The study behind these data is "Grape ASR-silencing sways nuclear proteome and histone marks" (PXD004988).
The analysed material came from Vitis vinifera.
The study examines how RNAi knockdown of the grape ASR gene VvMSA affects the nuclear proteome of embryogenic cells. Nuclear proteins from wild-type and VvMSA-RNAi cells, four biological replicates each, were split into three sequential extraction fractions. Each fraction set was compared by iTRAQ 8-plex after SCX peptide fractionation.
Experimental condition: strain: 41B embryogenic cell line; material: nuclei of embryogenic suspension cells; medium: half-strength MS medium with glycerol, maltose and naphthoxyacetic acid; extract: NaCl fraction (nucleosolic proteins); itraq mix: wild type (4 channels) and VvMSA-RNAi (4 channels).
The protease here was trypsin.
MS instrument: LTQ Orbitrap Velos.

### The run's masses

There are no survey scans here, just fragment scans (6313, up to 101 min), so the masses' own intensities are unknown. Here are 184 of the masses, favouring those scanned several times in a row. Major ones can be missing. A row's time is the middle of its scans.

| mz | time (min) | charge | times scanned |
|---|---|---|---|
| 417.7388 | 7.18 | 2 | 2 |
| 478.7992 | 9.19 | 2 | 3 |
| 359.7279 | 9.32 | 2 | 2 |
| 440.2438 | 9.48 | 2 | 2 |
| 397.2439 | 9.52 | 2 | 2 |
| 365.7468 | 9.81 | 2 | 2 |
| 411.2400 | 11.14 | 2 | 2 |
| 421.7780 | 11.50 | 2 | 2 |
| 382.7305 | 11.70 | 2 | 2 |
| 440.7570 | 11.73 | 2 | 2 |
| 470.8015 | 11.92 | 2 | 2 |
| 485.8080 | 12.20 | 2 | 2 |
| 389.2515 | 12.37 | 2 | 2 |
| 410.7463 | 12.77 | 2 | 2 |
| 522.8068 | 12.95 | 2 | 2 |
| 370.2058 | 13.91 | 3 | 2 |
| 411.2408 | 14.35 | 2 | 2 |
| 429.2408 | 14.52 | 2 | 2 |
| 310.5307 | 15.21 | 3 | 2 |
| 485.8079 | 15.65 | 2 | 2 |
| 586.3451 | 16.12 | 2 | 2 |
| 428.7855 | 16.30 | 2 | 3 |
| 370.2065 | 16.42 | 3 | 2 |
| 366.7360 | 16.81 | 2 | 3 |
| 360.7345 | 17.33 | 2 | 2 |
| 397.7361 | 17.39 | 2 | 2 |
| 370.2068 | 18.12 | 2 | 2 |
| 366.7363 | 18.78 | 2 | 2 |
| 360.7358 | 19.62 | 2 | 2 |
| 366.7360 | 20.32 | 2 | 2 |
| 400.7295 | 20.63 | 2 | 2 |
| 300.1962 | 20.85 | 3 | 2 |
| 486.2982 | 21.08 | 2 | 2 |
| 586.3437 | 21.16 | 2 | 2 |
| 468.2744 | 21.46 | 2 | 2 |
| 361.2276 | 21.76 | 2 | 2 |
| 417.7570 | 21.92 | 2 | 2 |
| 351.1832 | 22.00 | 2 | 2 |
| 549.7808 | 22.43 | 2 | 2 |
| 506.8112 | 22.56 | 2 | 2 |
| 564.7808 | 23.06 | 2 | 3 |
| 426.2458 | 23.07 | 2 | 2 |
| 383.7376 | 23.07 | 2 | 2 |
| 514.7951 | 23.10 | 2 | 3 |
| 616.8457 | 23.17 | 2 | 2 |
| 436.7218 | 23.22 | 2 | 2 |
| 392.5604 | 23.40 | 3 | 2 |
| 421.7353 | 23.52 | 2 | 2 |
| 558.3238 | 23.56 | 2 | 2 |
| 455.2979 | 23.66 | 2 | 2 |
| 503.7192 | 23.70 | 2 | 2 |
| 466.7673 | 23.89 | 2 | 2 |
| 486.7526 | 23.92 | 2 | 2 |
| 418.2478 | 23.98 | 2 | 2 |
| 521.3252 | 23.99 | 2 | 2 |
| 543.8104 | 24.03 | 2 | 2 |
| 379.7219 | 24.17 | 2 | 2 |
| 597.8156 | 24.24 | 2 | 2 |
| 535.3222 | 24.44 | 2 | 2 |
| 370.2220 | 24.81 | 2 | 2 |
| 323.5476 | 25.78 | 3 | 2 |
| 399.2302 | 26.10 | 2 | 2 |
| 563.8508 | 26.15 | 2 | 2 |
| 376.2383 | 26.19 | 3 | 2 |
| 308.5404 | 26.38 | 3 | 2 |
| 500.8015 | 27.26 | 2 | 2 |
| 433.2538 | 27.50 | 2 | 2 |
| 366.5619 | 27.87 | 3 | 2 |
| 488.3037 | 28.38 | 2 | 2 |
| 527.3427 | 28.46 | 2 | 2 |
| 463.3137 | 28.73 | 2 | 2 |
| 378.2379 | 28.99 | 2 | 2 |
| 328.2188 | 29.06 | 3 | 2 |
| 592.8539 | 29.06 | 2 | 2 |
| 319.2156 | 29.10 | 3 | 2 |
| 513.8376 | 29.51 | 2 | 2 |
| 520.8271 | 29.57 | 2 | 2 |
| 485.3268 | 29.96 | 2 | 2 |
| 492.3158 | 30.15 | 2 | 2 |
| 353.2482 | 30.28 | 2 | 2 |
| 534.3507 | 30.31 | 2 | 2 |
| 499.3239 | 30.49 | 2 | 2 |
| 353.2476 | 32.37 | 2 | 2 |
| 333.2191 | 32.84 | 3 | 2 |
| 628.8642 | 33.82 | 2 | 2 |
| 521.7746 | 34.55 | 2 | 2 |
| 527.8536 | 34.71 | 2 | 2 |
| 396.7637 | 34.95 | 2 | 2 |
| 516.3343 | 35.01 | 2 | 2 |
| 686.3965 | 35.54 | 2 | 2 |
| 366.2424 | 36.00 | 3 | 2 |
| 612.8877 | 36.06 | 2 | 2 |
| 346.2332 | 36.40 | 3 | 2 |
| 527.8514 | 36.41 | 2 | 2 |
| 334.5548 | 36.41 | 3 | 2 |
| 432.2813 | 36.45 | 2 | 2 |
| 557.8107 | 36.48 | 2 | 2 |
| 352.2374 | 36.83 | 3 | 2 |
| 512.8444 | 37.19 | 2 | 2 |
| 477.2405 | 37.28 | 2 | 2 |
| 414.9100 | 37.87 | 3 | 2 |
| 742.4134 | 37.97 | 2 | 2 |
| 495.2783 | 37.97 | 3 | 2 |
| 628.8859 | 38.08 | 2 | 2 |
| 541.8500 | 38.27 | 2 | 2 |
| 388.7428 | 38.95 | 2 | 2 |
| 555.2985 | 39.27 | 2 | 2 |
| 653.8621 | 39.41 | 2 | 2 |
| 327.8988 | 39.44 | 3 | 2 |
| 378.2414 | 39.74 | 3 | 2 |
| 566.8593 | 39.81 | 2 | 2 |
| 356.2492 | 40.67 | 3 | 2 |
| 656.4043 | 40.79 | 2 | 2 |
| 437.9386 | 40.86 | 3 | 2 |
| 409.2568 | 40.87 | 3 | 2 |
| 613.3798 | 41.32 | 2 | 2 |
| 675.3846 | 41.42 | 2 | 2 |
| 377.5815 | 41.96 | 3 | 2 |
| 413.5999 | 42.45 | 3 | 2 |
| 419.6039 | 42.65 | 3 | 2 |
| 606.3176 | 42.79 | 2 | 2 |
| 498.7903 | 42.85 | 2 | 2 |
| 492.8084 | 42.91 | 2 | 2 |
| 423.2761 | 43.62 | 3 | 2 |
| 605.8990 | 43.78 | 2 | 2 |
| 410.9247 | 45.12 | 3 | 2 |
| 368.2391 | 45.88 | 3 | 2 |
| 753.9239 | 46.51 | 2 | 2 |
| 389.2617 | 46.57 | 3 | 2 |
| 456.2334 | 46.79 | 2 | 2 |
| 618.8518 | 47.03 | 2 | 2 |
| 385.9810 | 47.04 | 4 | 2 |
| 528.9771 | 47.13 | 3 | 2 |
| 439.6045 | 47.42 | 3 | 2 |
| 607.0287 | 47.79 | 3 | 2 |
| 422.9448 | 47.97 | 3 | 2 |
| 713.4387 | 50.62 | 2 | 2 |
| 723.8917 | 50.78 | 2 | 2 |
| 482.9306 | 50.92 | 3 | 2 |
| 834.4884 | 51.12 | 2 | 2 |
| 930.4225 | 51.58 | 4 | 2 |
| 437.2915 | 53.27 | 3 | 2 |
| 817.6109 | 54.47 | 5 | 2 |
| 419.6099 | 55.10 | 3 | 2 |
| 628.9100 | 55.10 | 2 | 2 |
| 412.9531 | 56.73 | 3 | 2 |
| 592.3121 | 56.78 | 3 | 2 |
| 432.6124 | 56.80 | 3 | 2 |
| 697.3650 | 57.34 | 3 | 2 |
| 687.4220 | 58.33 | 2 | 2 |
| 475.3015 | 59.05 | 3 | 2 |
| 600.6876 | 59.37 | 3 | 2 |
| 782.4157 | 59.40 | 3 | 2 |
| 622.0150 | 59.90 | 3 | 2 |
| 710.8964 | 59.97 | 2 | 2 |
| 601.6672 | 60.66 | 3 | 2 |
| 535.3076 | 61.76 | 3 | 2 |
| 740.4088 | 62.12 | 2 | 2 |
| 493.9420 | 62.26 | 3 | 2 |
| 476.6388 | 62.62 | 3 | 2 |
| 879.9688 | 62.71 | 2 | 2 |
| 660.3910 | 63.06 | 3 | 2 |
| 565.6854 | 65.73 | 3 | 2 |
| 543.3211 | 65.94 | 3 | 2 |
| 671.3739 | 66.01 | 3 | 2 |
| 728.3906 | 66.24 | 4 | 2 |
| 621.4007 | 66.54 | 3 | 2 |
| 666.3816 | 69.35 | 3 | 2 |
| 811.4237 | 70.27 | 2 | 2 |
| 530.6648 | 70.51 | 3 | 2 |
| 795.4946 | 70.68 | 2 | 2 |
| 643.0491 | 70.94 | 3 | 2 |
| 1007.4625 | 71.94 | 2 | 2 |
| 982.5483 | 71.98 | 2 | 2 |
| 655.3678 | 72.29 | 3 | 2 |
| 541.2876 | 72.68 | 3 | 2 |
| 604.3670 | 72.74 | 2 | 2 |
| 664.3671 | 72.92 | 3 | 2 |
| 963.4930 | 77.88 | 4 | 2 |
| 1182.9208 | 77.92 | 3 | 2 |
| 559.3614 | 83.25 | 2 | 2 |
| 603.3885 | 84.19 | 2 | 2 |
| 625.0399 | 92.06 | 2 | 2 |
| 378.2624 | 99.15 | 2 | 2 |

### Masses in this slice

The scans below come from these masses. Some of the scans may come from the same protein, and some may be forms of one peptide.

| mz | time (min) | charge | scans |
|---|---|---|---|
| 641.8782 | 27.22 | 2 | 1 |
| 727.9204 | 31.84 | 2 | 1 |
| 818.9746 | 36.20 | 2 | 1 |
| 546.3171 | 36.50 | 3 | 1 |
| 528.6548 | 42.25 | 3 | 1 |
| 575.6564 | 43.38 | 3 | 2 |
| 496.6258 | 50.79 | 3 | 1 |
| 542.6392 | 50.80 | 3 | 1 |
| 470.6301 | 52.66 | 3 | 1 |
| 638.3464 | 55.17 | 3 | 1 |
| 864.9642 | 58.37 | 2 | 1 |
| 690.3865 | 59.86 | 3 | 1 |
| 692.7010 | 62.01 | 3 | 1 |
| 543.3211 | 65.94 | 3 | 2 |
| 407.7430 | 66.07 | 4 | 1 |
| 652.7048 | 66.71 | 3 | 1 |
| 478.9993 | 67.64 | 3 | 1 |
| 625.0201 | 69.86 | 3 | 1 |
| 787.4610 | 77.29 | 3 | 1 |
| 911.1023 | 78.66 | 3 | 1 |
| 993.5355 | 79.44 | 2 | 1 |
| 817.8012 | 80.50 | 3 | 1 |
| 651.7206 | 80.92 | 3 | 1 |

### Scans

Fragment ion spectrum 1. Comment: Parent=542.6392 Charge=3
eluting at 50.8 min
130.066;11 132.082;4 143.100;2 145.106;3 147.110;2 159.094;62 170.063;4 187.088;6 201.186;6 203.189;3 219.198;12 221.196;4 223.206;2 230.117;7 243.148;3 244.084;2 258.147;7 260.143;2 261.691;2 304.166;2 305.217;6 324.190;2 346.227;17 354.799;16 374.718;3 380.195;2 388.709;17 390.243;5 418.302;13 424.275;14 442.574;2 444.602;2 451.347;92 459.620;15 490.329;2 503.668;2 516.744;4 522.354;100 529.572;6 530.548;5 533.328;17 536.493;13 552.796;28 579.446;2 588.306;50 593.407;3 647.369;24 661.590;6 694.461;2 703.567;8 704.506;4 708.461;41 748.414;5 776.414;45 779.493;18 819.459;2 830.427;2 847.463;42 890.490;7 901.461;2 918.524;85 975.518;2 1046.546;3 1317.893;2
Top hit: [+304.2054]-LDNEAAWAK[+304.2054] (prob. 99%)
From: DUF7725 domain-containing protein (VitviT2T_025497, A0ABY9DL09)
Marked peaks:
m/z 159.094: immonium W
m/z 261.691: y2²⁺
m/z 305.217: whole tag
m/z 390.243: y4²⁺
m/z 418.302: b1
m/z 522.354: y2
m/z 533.328: b2
m/z 647.369: b3
m/z 708.461: y3
m/z 748.414: a4
m/z 776.414: b4
m/z 779.493: y4
m/z 819.459: a5
m/z 830.427: b5-NH3
m/z 847.463: b5
m/z 890.490: a6
m/z 901.461: b6-NH3
m/z 918.524: b6

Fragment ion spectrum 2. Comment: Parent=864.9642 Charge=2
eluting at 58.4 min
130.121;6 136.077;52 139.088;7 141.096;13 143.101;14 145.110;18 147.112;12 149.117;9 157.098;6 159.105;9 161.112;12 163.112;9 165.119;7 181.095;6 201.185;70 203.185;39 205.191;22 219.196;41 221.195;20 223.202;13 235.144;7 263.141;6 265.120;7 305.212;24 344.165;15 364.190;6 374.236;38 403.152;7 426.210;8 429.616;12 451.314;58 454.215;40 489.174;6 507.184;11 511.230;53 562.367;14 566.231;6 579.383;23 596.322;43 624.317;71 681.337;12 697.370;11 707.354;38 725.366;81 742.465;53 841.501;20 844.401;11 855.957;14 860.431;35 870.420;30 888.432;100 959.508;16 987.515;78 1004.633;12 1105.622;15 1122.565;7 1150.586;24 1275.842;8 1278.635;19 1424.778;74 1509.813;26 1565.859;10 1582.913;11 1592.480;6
Top hit: [+304.2054]-C[+45.9877]GLTYVYQK[+304.2054] (prob. 99%)
From: Ubiquitin-40S ribosomal protein S27a (UBI3_4, A0A438IXY7)
Marked peaks:
m/z 136.077: immonium Y
m/z 235.144: int. YV-CO
m/z 263.141: int. YV
m/z 265.120: int. TY
m/z 305.212: whole tag
m/z 364.190: int. TYV
m/z 426.210: a1
m/z 451.314: y1
m/z 454.215: b1
m/z 511.230: b2
m/z 562.367: y2-NH3
m/z 579.383: y2
m/z 596.322: a3
m/z 624.317: b3
m/z 697.370: a4
m/z 707.354: b4-H2O
m/z 725.366: b4
m/z 742.465: y3
m/z 841.501: y4
m/z 855.957: prec-H2O²⁺
m/z 860.431: a5
m/z 870.420: b5-H2O
m/z 888.432: b5
m/z 959.508: a6
m/z 987.515: b6
m/z 1105.622: y6
m/z 1122.565: a7
m/z 1150.586: b7
m/z 1278.635: b8

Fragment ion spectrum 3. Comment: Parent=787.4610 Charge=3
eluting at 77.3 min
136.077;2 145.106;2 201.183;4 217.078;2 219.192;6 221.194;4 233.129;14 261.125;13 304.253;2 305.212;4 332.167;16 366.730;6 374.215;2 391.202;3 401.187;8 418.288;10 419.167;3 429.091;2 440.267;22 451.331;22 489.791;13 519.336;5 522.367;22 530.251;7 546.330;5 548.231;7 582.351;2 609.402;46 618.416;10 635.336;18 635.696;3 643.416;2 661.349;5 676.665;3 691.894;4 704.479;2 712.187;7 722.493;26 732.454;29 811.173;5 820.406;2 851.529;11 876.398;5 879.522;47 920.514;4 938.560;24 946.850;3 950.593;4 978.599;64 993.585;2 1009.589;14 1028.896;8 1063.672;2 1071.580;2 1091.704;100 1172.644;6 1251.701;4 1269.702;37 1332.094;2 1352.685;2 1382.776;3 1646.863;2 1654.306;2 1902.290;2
Top hit: [+304.2054]-LTVNFVLPYASELSAK[+304.2054] (prob. 99%)
From: ATP synthase subunit delta', mitochondrial (ATP4_1, A0A438G462)
Marked peaks:
m/z 136.077: immonium Y
m/z 233.129: int. PY-CO
m/z 261.125: int. PY
m/z 305.212: whole tag
m/z 332.167: int. PYA
m/z 374.215: int. LPY
m/z 418.288: b1
m/z 451.331: y1
m/z 519.336: b2
m/z 522.367: y2
m/z 548.231: int. PYASE
m/z 609.402: y3
m/z 618.416: b3
m/z 635.336: y9²⁺
m/z 691.894: y10²⁺
m/z 704.479: y4-H2O
m/z 722.493: y4
m/z 732.454: b4
m/z 851.529: y5
m/z 879.522: b5
m/z 920.514: y6-H2O
m/z 938.560: y6
m/z 950.593: a6
m/z 978.599: b6
m/z 1009.589: y7
m/z 1063.672: a7
m/z 1091.704: b7
m/z 1172.644: y8
m/z 1251.701: y9-H2O
m/z 1269.702: y9
m/z 1382.776: y10

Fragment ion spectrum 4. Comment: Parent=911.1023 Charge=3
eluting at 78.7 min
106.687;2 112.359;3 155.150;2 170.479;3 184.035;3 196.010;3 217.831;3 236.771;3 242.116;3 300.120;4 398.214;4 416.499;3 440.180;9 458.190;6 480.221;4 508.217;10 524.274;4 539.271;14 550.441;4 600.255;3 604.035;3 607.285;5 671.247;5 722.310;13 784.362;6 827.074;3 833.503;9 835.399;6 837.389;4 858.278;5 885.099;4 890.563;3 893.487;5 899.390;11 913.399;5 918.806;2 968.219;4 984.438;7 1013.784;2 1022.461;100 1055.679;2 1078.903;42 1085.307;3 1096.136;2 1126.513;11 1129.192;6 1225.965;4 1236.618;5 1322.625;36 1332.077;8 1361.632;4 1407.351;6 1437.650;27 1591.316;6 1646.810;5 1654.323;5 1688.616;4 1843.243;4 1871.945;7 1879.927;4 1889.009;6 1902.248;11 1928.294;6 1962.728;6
Top hit: ESTGTVLPTDGHVDPVAAAEEIAFC[+45.9877]R (prob. 85%)
From: Reverse transcriptase domain-containing protein (VitviT2T_001675, A0ABY9BGM4)
Marked peaks:
m/z 300.120: b3-H2O
m/z 458.190: b5-H2O
m/z 508.217: int. PTDGH
m/z 607.285: int. PTDGHV
m/z 784.362: y6
m/z 837.389: y15²⁺
m/z 913.399: y7
m/z 984.438: y8
m/z 1022.461: y19²⁺
m/z 1126.513: y10
m/z 1322.625: y12
m/z 1437.650: y13

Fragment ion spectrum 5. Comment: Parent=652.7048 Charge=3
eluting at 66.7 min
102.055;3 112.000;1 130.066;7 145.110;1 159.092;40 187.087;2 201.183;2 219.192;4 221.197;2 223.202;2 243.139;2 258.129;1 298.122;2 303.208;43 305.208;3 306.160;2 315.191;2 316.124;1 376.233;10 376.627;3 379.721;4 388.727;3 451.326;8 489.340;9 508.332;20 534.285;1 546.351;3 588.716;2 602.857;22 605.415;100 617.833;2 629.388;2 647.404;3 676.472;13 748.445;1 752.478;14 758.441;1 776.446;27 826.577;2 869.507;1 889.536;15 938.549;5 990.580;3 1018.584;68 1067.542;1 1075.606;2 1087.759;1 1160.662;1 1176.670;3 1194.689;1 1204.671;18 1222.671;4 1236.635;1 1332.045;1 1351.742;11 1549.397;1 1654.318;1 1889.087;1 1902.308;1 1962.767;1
Top hit: [+304.2054]-AIGTEIEWFPGK[+304.2054] (prob. 99%)
From: Nucleosome assembly protein 12 (NAP1:2_2, A0A438E841)
Marked peaks:
m/z 102.055: immonium E
m/z 159.092: immonium W
m/z 243.139: int. EI
m/z 303.208: y3²⁺
m/z 451.326: y1
m/z 489.340: b2
m/z 508.332: y2
m/z 534.285: y6²⁺
m/z 546.351: b3
m/z 605.415: y3
m/z 629.388: b4-H2O
m/z 647.404: b4
m/z 752.478: y4
m/z 758.441: b5-H2O
m/z 776.446: b5
m/z 889.536: b6
m/z 938.549: y5
m/z 990.580: a7
m/z 1018.584: b7
m/z 1067.542: y6
m/z 1176.670: a8
m/z 1204.671: b8
m/z 1351.742: b9

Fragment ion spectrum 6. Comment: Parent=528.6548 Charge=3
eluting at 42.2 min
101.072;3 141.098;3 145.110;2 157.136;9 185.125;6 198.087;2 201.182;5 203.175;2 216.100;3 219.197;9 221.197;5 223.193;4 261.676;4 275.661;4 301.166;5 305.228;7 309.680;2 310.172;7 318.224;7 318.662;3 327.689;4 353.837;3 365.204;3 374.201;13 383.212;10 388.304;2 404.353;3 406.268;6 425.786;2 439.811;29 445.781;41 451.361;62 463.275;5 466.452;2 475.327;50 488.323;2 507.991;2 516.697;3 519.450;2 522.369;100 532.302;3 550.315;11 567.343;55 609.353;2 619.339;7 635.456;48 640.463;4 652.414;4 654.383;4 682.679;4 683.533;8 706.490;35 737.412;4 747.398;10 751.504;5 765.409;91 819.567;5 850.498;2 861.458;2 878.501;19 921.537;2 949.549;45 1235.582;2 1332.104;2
Top hit: [+304.2054]-TGSSQIAIAK[+304.2054] (prob. 85%)
From: Histone H1 (H1_11, A0A438F5Z9)
Marked peaks:
m/z 101.072: immonium Q
m/z 198.087: int. SQ-H2O
m/z 216.100: int. SQ
m/z 261.676: y2²⁺
m/z 318.224: y3²⁺
m/z 406.268: b1
m/z 463.275: b2
m/z 522.369: y2
m/z 532.302: b3-H2O
m/z 550.315: b3
m/z 619.339: b4-H2O
m/z 635.456: y3
m/z 706.490: y4
m/z 737.412: a5
m/z 747.398: b5-H2O
m/z 765.409: b5
m/z 819.567: y5
m/z 850.498: a6
m/z 861.458: b6-NH3
m/z 878.501: b6
m/z 921.537: a7
m/z 949.549: b7

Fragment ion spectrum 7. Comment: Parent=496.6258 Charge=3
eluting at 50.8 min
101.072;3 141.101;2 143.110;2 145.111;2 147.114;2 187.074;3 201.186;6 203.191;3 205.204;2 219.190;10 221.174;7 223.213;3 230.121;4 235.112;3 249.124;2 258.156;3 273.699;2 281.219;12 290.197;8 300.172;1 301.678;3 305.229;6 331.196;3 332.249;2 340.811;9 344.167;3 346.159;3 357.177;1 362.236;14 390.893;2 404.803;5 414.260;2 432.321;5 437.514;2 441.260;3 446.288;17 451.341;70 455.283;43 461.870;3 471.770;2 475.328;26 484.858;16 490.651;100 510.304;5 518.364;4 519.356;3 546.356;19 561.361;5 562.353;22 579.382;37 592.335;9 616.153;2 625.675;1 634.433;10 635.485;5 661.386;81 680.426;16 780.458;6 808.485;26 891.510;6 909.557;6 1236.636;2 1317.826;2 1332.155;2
Top hit: [+304.2054]-GLADFTQK[+304.2054] (prob. 99%)
From: ATP synthase subunit delta', mitochondrial (ATP4_1, A0A438G462)
Marked peaks:
m/z 101.072: immonium Q
m/z 290.197: y2²⁺
m/z 362.236: b1
m/z 414.260: y4²⁺
m/z 471.770: y5²⁺
m/z 475.328: b2
m/z 518.364: a3
m/z 546.356: b3
m/z 562.353: y2-NH3
m/z 579.382: y2
m/z 661.386: b4
m/z 680.426: y3
m/z 780.458: a5
m/z 808.485: b5
m/z 891.510: b6-H2O

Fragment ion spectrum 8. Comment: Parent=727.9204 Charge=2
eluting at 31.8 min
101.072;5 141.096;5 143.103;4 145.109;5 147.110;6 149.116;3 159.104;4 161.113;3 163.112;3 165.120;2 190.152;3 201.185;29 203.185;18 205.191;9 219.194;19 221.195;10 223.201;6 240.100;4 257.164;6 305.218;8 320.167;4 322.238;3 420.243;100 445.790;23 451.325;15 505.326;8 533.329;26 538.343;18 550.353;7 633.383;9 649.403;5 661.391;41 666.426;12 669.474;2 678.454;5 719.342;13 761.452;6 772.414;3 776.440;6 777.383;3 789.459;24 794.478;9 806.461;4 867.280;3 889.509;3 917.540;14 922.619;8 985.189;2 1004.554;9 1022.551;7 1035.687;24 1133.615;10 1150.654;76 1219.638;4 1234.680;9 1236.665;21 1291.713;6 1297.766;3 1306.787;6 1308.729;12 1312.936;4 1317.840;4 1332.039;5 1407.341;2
Top hit: [+304.2054]-DLQQQSK[+304.2054] (prob. 99%)
From: Nascent polypeptide-associated complex subunit alpha-like UBA domain-containing protein (CK203_059791, A0A438GB13)
Marked peaks:
m/z 101.072: immonium Q
m/z 305.218: whole tag
m/z 420.243: b1
m/z 451.325: y1
m/z 505.326: a2
m/z 533.329: b2
m/z 538.343: y2
m/z 633.383: a3
m/z 649.403: y3-NH3
m/z 661.391: b3
m/z 666.426: y3
m/z 761.452: a4
m/z 772.414: b4-NH3
m/z 776.440: y4-H2O
m/z 789.459: b4
m/z 794.478: y4
m/z 889.509: a5
m/z 917.540: b5
m/z 1004.554: b6

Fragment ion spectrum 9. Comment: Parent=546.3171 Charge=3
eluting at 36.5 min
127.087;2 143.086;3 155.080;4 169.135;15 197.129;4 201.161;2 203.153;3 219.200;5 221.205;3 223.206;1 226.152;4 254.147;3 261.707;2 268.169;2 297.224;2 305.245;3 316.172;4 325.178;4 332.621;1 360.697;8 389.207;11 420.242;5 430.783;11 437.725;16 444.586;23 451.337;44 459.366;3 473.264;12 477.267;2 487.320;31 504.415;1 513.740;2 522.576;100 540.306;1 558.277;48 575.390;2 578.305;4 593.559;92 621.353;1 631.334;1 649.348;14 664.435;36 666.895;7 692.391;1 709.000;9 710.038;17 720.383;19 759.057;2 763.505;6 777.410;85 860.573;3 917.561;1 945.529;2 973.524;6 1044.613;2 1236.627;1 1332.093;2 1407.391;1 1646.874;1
Top hit: [+304.2054]-N[+0.9840]GTAAGPVAAAK[+304.2054] (prob. 99%)
From: RRM domain-containing protein (VIT_01s0011g02180, F6HF46)
Marked peaks:
m/z 254.147: int. GPV
m/z 268.169: int. PVA
m/z 420.242: b1
m/z 430.783: y6²⁺
m/z 477.267: b2
m/z 540.306: prec-H2O³⁺
m/z 575.390: y3-H2O
m/z 578.305: b3
m/z 621.353: a4
m/z 631.334: b4-H2O
m/z 649.348: b4
m/z 664.435: y4
m/z 692.391: a5
m/z 720.383: b5
m/z 763.505: y5
m/z 777.410: b6
m/z 860.573: y6
m/z 917.561: y7
m/z 945.529: a8
m/z 973.524: b8

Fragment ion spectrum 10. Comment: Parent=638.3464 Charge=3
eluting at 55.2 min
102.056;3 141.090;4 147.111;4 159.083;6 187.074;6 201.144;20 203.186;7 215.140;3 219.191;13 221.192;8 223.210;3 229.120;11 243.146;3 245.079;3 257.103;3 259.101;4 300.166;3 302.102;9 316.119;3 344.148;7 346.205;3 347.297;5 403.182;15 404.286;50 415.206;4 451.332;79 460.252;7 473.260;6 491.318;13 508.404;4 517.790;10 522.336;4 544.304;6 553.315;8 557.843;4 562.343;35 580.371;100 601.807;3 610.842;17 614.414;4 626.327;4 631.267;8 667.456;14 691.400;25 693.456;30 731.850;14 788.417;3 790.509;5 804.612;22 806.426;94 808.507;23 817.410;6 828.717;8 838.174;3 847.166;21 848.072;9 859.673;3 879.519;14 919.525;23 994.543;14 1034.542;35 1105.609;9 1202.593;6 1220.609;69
Top hit: [+304.2054]-VSAEDLDADLEK[+304.2054] (prob. 99%)
From: RRM domain-containing protein (VITISV_023787, A5BY89)
Marked peaks:
m/z 102.056: immonium E
m/z 187.074: int. DA
m/z 229.120: int. DL
m/z 245.079: int. ED
m/z 302.102: int. DAD
m/z 316.119: int. AED
m/z 344.148: int. DLD
m/z 404.286: b1
m/z 451.332: y1
m/z 491.318: b2
m/z 562.343: b3
m/z 580.371: y2
m/z 691.400: b4
m/z 693.456: y3
m/z 788.417: b5-H2O
m/z 806.426: b5
m/z 879.519: y5
m/z 919.525: b6
m/z 994.543: y6
m/z 1034.542: b7
m/z 1202.593: b9-H2O
m/z 1220.609: b9

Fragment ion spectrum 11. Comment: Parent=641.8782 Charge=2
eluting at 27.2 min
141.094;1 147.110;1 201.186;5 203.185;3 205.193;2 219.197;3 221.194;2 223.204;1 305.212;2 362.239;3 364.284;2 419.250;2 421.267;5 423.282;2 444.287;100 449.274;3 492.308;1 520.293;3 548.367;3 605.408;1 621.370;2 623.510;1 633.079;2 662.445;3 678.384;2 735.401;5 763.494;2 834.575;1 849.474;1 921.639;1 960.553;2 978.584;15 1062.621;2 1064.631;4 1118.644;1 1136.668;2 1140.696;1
Top hit: [+304.2054]-GSATGGPK[+304.2054] (prob. 90%)
From: 60S ribosomal protein L22-2 (VitviT2T_006015, A0ABY9BUS0)
Marked peaks:
m/z 305.212: whole tag
m/z 362.239: b1
m/z 421.267: a2
m/z 449.274: b2
m/z 492.308: a3
m/z 520.293: b3
m/z 548.367: y2
m/z 605.408: y3
m/z 621.370: b4
m/z 662.445: y4
m/z 678.384: b5
m/z 735.401: b6
m/z 763.494: y5

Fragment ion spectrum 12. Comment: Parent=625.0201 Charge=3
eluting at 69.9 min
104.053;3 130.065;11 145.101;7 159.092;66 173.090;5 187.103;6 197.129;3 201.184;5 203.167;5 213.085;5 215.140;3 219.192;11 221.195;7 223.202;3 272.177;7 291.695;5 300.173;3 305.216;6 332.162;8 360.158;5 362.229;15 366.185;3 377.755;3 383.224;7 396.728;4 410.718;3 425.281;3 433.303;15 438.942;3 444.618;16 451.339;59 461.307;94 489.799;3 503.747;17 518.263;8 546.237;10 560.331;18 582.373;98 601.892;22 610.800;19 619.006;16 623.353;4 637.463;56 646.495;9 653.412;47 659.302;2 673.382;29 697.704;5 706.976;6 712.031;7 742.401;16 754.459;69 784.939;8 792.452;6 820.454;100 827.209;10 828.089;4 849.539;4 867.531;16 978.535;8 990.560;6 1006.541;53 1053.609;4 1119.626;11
Top hit: [+304.2054]-GVPDFWLTAMK[+304.2054] (prob. 99%)
From: Nucleosome assembly protein 12 (NAP1:2_2, A0A438E841)
Marked peaks:
m/z 104.053: immonium M
m/z 145.101: int. TA-CO
m/z 159.092: immonium W
m/z 173.090: int. TA
m/z 197.129: int. VP
m/z 215.140: int. LT
m/z 272.177: int. WL-CO
m/z 291.695: y2²⁺
m/z 300.173: int. WL
m/z 305.216: whole tag
m/z 360.158: int. PDF
m/z 362.229: b1
m/z 425.281: y5-H2O²⁺
m/z 433.303: a2
m/z 451.339: y1
m/z 461.307: b2
m/z 546.237: int. PDFW
m/z 582.373: y2
m/z 619.006: prec-H2O³⁺
m/z 653.412: y3
m/z 673.382: b4
m/z 754.459: y4
m/z 820.454: b5
m/z 849.539: y5-H2O
m/z 867.531: y5
m/z 978.535: a6
m/z 1006.541: b6
m/z 1053.609: y6
m/z 1119.626: b7

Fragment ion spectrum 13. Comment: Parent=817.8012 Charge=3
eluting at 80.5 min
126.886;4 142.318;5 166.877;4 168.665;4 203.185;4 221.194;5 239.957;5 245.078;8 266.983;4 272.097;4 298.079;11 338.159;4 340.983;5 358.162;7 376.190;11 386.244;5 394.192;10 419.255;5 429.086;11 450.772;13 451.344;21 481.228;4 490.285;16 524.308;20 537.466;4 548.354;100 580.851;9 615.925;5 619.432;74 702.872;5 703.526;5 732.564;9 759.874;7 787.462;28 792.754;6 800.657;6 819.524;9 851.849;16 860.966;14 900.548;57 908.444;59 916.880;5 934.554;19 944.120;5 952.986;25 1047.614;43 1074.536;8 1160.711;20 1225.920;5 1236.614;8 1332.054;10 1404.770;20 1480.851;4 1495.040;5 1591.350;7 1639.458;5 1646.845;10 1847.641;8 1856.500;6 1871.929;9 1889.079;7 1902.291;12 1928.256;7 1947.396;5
Top hit: [+304.2054]-NAPSIIFIDELDSIAPK[+304.2054] (prob. 50%); else [+304.2054]-NAPSIIFIDEIDSIAPK[+304.2054] (prob. 50%)
I/L variants: identical fragment masses.
From: Cell division cycle protein 48-like (VitviT2T_026418, A0ABY9DNM0)
Marked peaks for the leading candidate:
m/z 245.078: int. DE
m/z 358.162: int. IDE
m/z 376.190: int. FID
m/z 419.255: b1
m/z 490.285: b2
m/z 787.462: b5
m/z 819.524: y5
m/z 900.548: b6
m/z 934.554: y6
m/z 1047.614: b7
m/z 1160.711: b8
m/z 1404.770: b10

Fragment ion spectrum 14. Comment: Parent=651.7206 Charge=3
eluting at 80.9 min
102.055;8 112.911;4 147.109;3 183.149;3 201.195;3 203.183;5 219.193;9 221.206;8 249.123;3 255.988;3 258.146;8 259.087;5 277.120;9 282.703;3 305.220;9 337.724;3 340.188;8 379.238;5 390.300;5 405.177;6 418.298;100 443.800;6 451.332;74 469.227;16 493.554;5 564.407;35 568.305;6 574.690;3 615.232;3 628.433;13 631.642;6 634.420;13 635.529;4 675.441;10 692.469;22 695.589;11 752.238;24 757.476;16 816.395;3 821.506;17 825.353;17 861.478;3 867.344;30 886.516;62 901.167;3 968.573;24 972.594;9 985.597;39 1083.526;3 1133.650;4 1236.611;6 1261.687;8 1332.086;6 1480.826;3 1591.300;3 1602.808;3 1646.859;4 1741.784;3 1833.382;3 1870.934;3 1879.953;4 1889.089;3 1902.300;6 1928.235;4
Top hit: [+304.2054]-IPIEEVFEQLK[+304.2054] (prob. 99%)
From: Plasma membrane ATPase (PMA4_0, A0A438EX52)
Marked peaks:
m/z 102.055: immonium E
m/z 249.123: int. FE-CO
m/z 277.120: int. FE
m/z 282.703: y2²⁺
m/z 340.188: int. PIE
m/z 390.300: a1
m/z 405.177: int. FEQ
m/z 418.298: b1
m/z 451.332: y1
m/z 469.227: int. PIEE
m/z 564.407: y2
m/z 568.305: int. PIEEV
m/z 628.433: b3
m/z 675.441: y3-NH3
m/z 692.469: y3
m/z 757.476: b4
m/z 821.506: y4
m/z 886.516: b5
m/z 968.573: y5
m/z 985.597: b6
m/z 1261.687: b8

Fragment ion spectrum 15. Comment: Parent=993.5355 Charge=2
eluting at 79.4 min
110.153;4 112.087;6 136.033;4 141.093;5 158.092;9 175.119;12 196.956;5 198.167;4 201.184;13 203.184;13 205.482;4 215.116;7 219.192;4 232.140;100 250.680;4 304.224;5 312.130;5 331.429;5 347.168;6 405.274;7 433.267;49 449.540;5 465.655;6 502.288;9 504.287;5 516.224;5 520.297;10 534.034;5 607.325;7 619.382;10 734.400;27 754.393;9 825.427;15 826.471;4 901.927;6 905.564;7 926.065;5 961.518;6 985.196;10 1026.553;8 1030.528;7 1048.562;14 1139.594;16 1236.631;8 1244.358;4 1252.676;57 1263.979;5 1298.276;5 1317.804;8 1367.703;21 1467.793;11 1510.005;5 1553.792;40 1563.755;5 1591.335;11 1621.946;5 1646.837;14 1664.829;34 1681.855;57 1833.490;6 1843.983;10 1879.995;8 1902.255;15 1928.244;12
Top hit: [+304.2054]-QSVDLNSIAFLFDGR (prob. 99%)
From: Small ubiquitin-related modifier (VitviT2T_017829, A0ABY9CVM2)
Marked peaks:
m/z 112.087: immonium R-NH3
m/z 158.092: y1-NH3
m/z 175.119: y1
m/z 215.116: y2-NH3
m/z 232.140: y2
m/z 347.168: y3
m/z 405.274: a1
m/z 433.267: b1
m/z 502.288: b2-H2O
m/z 520.297: b2
m/z 607.325: y5
m/z 619.382: b3
m/z 734.400: b4
m/z 754.393: y6
m/z 825.427: y7
m/z 961.518: b6
m/z 1030.528: b7-H2O
m/z 1048.562: b7
m/z 1139.594: y10
m/z 1252.676: y11
m/z 1367.703: y12
m/z 1553.792: y14

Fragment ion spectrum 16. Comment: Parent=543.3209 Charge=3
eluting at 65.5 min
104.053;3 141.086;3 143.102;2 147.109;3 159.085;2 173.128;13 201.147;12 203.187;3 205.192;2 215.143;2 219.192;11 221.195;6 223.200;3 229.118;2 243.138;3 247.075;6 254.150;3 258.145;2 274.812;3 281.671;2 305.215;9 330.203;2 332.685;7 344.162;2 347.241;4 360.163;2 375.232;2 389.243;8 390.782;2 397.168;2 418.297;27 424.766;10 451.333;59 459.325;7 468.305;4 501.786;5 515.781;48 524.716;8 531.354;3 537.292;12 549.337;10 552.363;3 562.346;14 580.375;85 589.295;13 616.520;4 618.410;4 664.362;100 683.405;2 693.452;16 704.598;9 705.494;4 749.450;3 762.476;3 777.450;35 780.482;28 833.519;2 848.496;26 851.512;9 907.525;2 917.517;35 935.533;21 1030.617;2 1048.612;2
Top hit: [+304.2054]-IMDIASLEK[+304.2054] (prob. 99%)
From: Large ribosomal subunit protein eL22 (VitviT2T_020912, A0ABY9D725)
Marked peaks:
m/z 104.053: immonium M
m/z 215.143: int. LE-CO
m/z 229.118: int. DI
m/z 243.138: int. LE
m/z 247.075: int. MD
m/z 281.671: y2-H2O²⁺
m/z 305.215: whole tag
m/z 347.241: y3²⁺
m/z 360.163: int. MDI
m/z 418.297: b1
m/z 451.333: y1
m/z 549.337: b2
m/z 562.346: y2-H2O
m/z 580.375: y2
m/z 664.362: b3
m/z 693.452: y3
m/z 749.450: a4
m/z 762.476: y4-H2O
m/z 777.450: b4
m/z 780.482: y4
m/z 833.519: y5-H2O
m/z 848.496: b5
m/z 851.512: y5
m/z 907.525: a6
m/z 917.517: b6-H2O
m/z 935.533: b6
m/z 1030.617: b7-H2O
m/z 1048.612: b7

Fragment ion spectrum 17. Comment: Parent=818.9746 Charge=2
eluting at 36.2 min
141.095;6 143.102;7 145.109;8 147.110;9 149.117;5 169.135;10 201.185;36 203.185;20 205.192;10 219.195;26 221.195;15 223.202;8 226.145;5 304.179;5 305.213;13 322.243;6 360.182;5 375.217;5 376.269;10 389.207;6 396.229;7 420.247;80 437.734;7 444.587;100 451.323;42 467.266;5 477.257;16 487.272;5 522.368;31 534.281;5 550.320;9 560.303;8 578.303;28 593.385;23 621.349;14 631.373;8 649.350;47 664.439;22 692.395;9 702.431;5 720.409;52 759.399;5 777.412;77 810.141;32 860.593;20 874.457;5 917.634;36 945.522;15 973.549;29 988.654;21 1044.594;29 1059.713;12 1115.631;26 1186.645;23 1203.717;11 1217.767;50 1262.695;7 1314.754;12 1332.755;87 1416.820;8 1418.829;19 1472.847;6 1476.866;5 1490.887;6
Same neutral mass as scan 9, in a different charge state and at about the same time. Recurring here: scan 9's b1, b2, b3, b4, b6, y4 and y6.
Top hit: [+304.2054]-N[+0.9840]GTAAGPVAAAK[+304.2054] (prob. 99%)
From: RRM domain-containing protein (VIT_01s0011g02180, F6HF46)
Marked peaks:
m/z 305.213: whole tag
m/z 420.247: b1
m/z 451.323: y1
m/z 477.257: b2
m/z 522.368: y2
m/z 550.320: a3
m/z 560.303: b3-H2O
m/z 578.303: b3
m/z 593.385: y3
m/z 621.349: a4
m/z 649.350: b4
m/z 664.439: y4
m/z 692.395: a5
m/z 720.409: b5
m/z 759.399: b6-H2O
m/z 777.412: b6
m/z 860.593: y6
m/z 874.457: b7
m/z 973.549: b8
m/z 988.654: y8
m/z 1044.594: b9
m/z 1115.631: b10
m/z 1186.645: b11
m/z 1217.767: y11

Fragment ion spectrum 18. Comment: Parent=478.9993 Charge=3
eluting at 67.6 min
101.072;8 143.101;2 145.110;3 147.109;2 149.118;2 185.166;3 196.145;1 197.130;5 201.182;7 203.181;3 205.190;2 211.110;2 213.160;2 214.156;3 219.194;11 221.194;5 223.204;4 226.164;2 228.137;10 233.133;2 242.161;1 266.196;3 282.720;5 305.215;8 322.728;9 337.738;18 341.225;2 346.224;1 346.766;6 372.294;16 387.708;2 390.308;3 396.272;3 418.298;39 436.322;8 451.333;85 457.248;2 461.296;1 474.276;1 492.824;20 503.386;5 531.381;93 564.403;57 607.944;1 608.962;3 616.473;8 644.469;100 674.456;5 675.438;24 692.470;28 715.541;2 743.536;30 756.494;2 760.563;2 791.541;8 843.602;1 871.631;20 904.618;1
Top hit: [+304.2054]-LLLVQLK[+304.2054] (prob. 50%); else [+304.2054]-LIIVQIK[+304.2054] (prob. 50%)
I/L variants: identical fragment masses.
From: Histone H1 (H1_11, A0A438F5Z9)
Marked peaks for the leading candidate:
m/z 101.072: immonium Q
m/z 185.166: int. LV-CO
m/z 213.160: int. LV
m/z 226.164: y1²⁺
m/z 228.137: int. VQ
m/z 305.215: whole tag
m/z 341.225: int. LVQ
m/z 390.308: a1
m/z 396.272: y4²⁺
m/z 418.298: b1
m/z 503.386: a2
m/z 531.381: b2
m/z 564.403: y2
m/z 616.473: a3
m/z 644.469: b3
m/z 674.456: y3-H2O
m/z 675.438: y3-NH3
m/z 692.470: y3
m/z 715.541: a4
m/z 743.536: b4
m/z 791.541: y4
m/z 904.618: y5

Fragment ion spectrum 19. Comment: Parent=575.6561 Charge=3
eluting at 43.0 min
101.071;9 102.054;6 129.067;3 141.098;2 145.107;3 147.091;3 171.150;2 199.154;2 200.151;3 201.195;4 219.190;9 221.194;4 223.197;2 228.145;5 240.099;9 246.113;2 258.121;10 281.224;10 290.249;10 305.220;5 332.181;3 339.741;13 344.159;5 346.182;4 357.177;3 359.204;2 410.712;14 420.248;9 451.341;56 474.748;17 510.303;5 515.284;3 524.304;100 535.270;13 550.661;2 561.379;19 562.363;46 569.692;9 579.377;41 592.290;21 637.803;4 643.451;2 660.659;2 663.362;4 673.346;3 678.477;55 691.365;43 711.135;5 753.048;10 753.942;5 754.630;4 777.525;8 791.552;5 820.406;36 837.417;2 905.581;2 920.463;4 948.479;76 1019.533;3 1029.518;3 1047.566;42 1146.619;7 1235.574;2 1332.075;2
Top hit: [+304.2054]-DN[+0.9840]GVEQVVQK[+304.2054] (prob. 99%)
From: RRM domain-containing protein (VIT_01s0011g02180, F6HF46)
Marked peaks:
m/z 101.071: immonium Q
m/z 102.054: immonium E
m/z 305.220: whole tag
m/z 339.741: y3²⁺
m/z 357.177: int. VEQ
m/z 420.248: b1
m/z 451.341: y1
m/z 535.270: b2
m/z 561.379: y2-H2O
m/z 562.363: y2-NH3
m/z 579.377: y2
m/z 592.290: b3
m/z 663.362: a4
m/z 673.346: b4-H2O
m/z 678.477: y3
m/z 691.365: b4
m/z 777.525: y4
m/z 820.406: b5
m/z 905.581: y5
m/z 920.463: a6
m/z 948.479: b6
m/z 1019.533: a7
m/z 1029.518: b7-H2O
m/z 1047.566: b7
m/z 1146.619: b8

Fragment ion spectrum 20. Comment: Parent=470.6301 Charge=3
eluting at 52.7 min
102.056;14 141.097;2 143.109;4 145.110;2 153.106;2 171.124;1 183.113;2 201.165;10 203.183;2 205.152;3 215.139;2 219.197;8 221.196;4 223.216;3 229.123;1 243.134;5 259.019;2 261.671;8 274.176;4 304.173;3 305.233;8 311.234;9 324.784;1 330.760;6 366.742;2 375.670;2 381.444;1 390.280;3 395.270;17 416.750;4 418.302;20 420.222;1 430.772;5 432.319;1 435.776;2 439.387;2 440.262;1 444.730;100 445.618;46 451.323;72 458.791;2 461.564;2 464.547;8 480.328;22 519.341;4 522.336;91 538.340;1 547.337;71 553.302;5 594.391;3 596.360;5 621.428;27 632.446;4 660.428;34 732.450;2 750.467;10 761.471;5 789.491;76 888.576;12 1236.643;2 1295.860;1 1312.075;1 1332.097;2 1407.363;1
Top hit: [+304.2054]-LEIEVAK[+304.2054] (prob. 50%); else [+304.2054]-IELEVAK[+304.2054] (prob. 50%)
I/L variants: identical fragment masses.
From: Nuclear pore complex protein NUP62 (NUP62_2, A0A438IKD7)
Marked peaks for the leading candidate:
m/z 102.056: immonium E
m/z 215.139: int. EI-CO
m/z 229.123: int. EV
m/z 243.134: int. EI
m/z 261.671: y2²⁺
m/z 366.742: y4-H2O²⁺
m/z 418.302: b1
m/z 451.323: y1
m/z 519.341: a2
m/z 522.336: y2
m/z 547.337: b2
m/z 621.428: y3
m/z 632.446: a3
m/z 660.428: b3
m/z 732.450: y4-H2O
m/z 750.467: y4
m/z 761.471: a4
m/z 789.491: b4

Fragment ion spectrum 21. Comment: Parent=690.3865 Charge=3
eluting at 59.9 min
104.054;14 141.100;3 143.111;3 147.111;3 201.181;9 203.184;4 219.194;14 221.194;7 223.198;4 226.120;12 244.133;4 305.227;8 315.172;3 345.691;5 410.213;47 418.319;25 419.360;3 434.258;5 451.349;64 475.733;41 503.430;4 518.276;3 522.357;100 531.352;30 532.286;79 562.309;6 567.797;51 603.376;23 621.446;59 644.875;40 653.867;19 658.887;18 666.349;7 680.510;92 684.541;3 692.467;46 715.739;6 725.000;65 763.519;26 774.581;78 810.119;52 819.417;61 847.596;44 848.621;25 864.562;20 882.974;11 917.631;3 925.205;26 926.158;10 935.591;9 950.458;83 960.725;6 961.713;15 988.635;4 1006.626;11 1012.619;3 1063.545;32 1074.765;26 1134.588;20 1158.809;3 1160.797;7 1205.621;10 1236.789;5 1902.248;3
Top hit: [+304.2054]-EGAQEMIAATAAVAK[+304.2054] (prob. 99%)
From: DUF7725 domain-containing protein (VitviT2T_025497, A0ABY9DL09)
Marked peaks:
m/z 104.054: immonium M
m/z 226.120: int. AAT-H2O
m/z 244.133: int. AAT
m/z 315.172: int. AATA
m/z 434.258: b1
m/z 522.357: y2
m/z 562.309: b3
m/z 692.467: y4
m/z 819.417: b5
m/z 864.562: y6
m/z 935.591: y7
m/z 950.458: b6
m/z 1006.626: y8
m/z 1063.545: b7
m/z 1134.588: b8
m/z 1205.621: b9

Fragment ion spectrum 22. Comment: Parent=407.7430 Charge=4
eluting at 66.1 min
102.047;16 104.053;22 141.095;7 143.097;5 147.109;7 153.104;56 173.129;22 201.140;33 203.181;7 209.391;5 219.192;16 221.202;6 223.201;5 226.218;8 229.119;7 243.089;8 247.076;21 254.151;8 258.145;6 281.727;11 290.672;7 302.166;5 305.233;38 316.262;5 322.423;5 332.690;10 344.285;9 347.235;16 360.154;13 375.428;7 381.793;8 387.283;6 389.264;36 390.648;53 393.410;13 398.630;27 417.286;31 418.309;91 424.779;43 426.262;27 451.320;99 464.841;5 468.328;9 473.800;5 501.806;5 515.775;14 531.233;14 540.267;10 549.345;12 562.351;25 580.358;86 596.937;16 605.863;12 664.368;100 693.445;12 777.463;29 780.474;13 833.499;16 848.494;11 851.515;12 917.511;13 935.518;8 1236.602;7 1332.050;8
The same neutral mass as scan 16, in a different charge state. Shared peaks include that scan's b3, b4, b5, b6, y3, y3²⁺, y4 and y5.
Top hit: [+304.2054]-IMDIASLEK[+304.2054] (prob. 99%)
From: Large ribosomal subunit protein eL22 (VitviT2T_020912, A0ABY9D725)
Marked peaks:
m/z 104.053: immonium M
m/z 229.119: int. DI
m/z 247.076: int. MD
m/z 347.235: y3²⁺
m/z 418.309: b1
m/z 426.262: y5²⁺
m/z 451.320: y1
m/z 473.800: y6-H2O²⁺
m/z 549.345: b2
m/z 562.351: y2-H2O
m/z 580.358: y2
m/z 664.368: b3
m/z 693.445: y3
m/z 777.463: b4
m/z 780.474: y4
m/z 833.499: y5-H2O
m/z 848.494: b5
m/z 851.515: y5
m/z 917.511: b6-H2O
m/z 935.518: b6

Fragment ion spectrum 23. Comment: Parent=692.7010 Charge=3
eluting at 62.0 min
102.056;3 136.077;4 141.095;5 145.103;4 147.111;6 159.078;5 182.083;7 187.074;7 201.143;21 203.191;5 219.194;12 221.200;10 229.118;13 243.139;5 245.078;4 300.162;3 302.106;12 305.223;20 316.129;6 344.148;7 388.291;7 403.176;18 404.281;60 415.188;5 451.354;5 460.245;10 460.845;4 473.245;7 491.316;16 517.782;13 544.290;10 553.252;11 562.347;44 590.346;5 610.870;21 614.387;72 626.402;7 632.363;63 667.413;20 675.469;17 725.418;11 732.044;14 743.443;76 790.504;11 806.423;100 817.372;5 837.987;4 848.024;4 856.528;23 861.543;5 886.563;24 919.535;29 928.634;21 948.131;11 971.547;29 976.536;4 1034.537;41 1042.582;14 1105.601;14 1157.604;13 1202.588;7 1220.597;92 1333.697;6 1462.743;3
Compared with scan 10, this peptide measures about 163.06 Da heavier. Shared peaks include scan 10's b1, b2, b3, b5, b6, b7 and b9. Shifted by that mass: that scan's y1 to 614.387 (y2 here), y2 to 743.443 (y3 here), y3 to 856.528 (y4 here), y5 to 1042.582 (y6 here), y6 to 1157.604 (y7 here).
Top hit: [+304.2054]-VSAEDLDADLEK[+304.2054]Y (prob. 99%)
From: RRM domain-containing protein (VITISV_023787, A5BY89)
Marked peaks:
m/z 102.056: immonium E
m/z 136.077: immonium Y
m/z 159.078: int. SA
m/z 182.083: y1
m/z 187.074: int. DA
m/z 229.118: int. DL
m/z 243.139: int. LE
m/z 245.078: int. ED
m/z 300.162: int. LDA
m/z 302.106: int. DAD
m/z 344.148: int. DLD
m/z 404.281: b1
m/z 415.188: int. DLDA
m/z 491.316: b2
m/z 562.347: b3
m/z 614.387: y2
m/z 725.418: y3-H2O
m/z 743.443: y3
m/z 806.423: b5
m/z 856.528: y4
m/z 919.535: b6
m/z 971.547: y5
m/z 1034.537: b7
m/z 1042.582: y6
m/z 1105.601: b8
m/z 1157.604: y7
m/z 1202.588: b9-H2O
m/z 1220.597: b9
m/z 1333.697: b10
m/z 1462.743: b11

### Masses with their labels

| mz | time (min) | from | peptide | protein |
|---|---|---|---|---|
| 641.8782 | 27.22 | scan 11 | [+304.2054]-GSATGGPK[+304.2054] | 60S ribosomal protein L22-2 (A0ABY9BUS0) |
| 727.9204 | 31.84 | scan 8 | [+304.2054]-DLQQQSK[+304.2054] | Nascent polypeptide-associated complex subunit alpha-like UBA domain-containing protein (A0A438GB13) |
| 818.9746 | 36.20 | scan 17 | [+304.2054]-N[+0.9840]GTAAGPVAAAK[+304.2054] | RRM domain-containing protein (F6HF46) |
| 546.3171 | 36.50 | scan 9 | [+304.2054]-N[+0.9840]GTAAGPVAAAK[+304.2054] | RRM domain-containing protein (F6HF46) |
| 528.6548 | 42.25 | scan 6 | [+304.2054]-TGSSQIAIAK[+304.2054] | Histone H1 (A0A438F5Z9) |
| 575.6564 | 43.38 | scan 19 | [+304.2054]-DN[+0.9840]GVEQVVQK[+304.2054] | RRM domain-containing protein (F6HF46) |
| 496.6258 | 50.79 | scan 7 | [+304.2054]-GLADFTQK[+304.2054] | ATP synthase subunit delta', mitochondrial (A0A438G462) |
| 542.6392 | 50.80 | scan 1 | [+304.2054]-LDNEAAWAK[+304.2054] | DUF7725 domain-containing protein (A0ABY9DL09) |
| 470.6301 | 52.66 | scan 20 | [+304.2054]-LEIEVAK[+304.2054] (I or L uncertain) | Nuclear pore complex protein NUP62 (A0A438IKD7) |
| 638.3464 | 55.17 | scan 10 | [+304.2054]-VSAEDLDADLEK[+304.2054] | RRM domain-containing protein (A5BY89) |
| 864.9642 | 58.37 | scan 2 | [+304.2054]-C[+45.9877]GLTYVYQK[+304.2054] | Ubiquitin-40S ribosomal protein S27a (A0A438IXY7) |
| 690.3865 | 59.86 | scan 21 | [+304.2054]-EGAQEMIAATAAVAK[+304.2054] | DUF7725 domain-containing protein (A0ABY9DL09) |
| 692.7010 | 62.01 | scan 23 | [+304.2054]-VSAEDLDADLEK[+304.2054]Y | RRM domain-containing protein (A5BY89) |
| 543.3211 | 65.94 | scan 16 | [+304.2054]-IMDIASLEK[+304.2054] | Large ribosomal subunit protein eL22 (A0ABY9D725) |
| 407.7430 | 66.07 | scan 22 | [+304.2054]-IMDIASLEK[+304.2054] | Large ribosomal subunit protein eL22 (A0ABY9D725) |
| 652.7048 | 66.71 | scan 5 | [+304.2054]-AIGTEIEWFPGK[+304.2054] | Nucleosome assembly protein 12 (A0A438E841) |
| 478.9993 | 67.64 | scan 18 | [+304.2054]-LLLVQLK[+304.2054] (I or L uncertain) | Histone H1 (A0A438F5Z9) |
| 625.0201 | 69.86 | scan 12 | [+304.2054]-GVPDFWLTAMK[+304.2054] | Nucleosome assembly protein 12 (A0A438E841) |
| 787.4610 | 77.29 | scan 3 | [+304.2054]-LTVNFVLPYASELSAK[+304.2054] | ATP synthase subunit delta', mitochondrial (A0A438G462) |
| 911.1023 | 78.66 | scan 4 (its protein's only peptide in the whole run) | ESTGTVLPTDGHVDPVAAAEEIAFC[+45.9877]R | Reverse transcriptase domain-containing protein (A0ABY9BGM4) (rests on one peptide) |
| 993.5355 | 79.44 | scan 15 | [+304.2054]-QSVDLNSIAFLFDGR | Small ubiquitin-related modifier (A0ABY9CVM2) |
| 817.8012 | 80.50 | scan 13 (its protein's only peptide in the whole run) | [+304.2054]-NAPSIIFIDELDSIAPK[+304.2054] (I or L uncertain) | Cell division cycle protein 48-like (A0ABY9DNM0) (rests on one peptide) |
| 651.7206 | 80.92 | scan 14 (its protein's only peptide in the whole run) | [+304.2054]-IPIEEVFEQLK[+304.2054] | Plasma membrane ATPase (A0A438EX52) (rests on one peptide) |

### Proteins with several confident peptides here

- Scans 1 and 21: 2 peptides of DUF7725 domain-containing protein (VitviT2T_025497, A0ABY9DL09). These scans cover residues 165-173 and 704-718 of its 877 residues.
- Scans 3 and 7: 2 peptides of ATP synthase subunit delta', mitochondrial (ATP4_1, A0A438G462). These scans cover residues 647-662 and 837-844 of its 873 residues.
- Scans 5 and 12: 2 peptides of Nucleosome assembly protein 12 (NAP1:2_2, A0A438E841). These scans cover residues 157-167 and 235-246 of its 419 residues.
- Scans 6 and 18: 2 peptides of Histone H1 (H1_11, A0A438F5Z9). These scans cover residues 67-76 and 93-99 of its 231 residues.
- Scans 9, 17 and 19: 2 peptides of RRM domain-containing protein (VIT_01s0011g02180, F6HF46). These scans cover residues 48-57 and 147-158 of its 710 residues.
- Scans 10 and 23: 2 peptides of RRM domain-containing protein (VITISV_023787, A5BY89). These scans cover residues 261-273 of its 281 residues.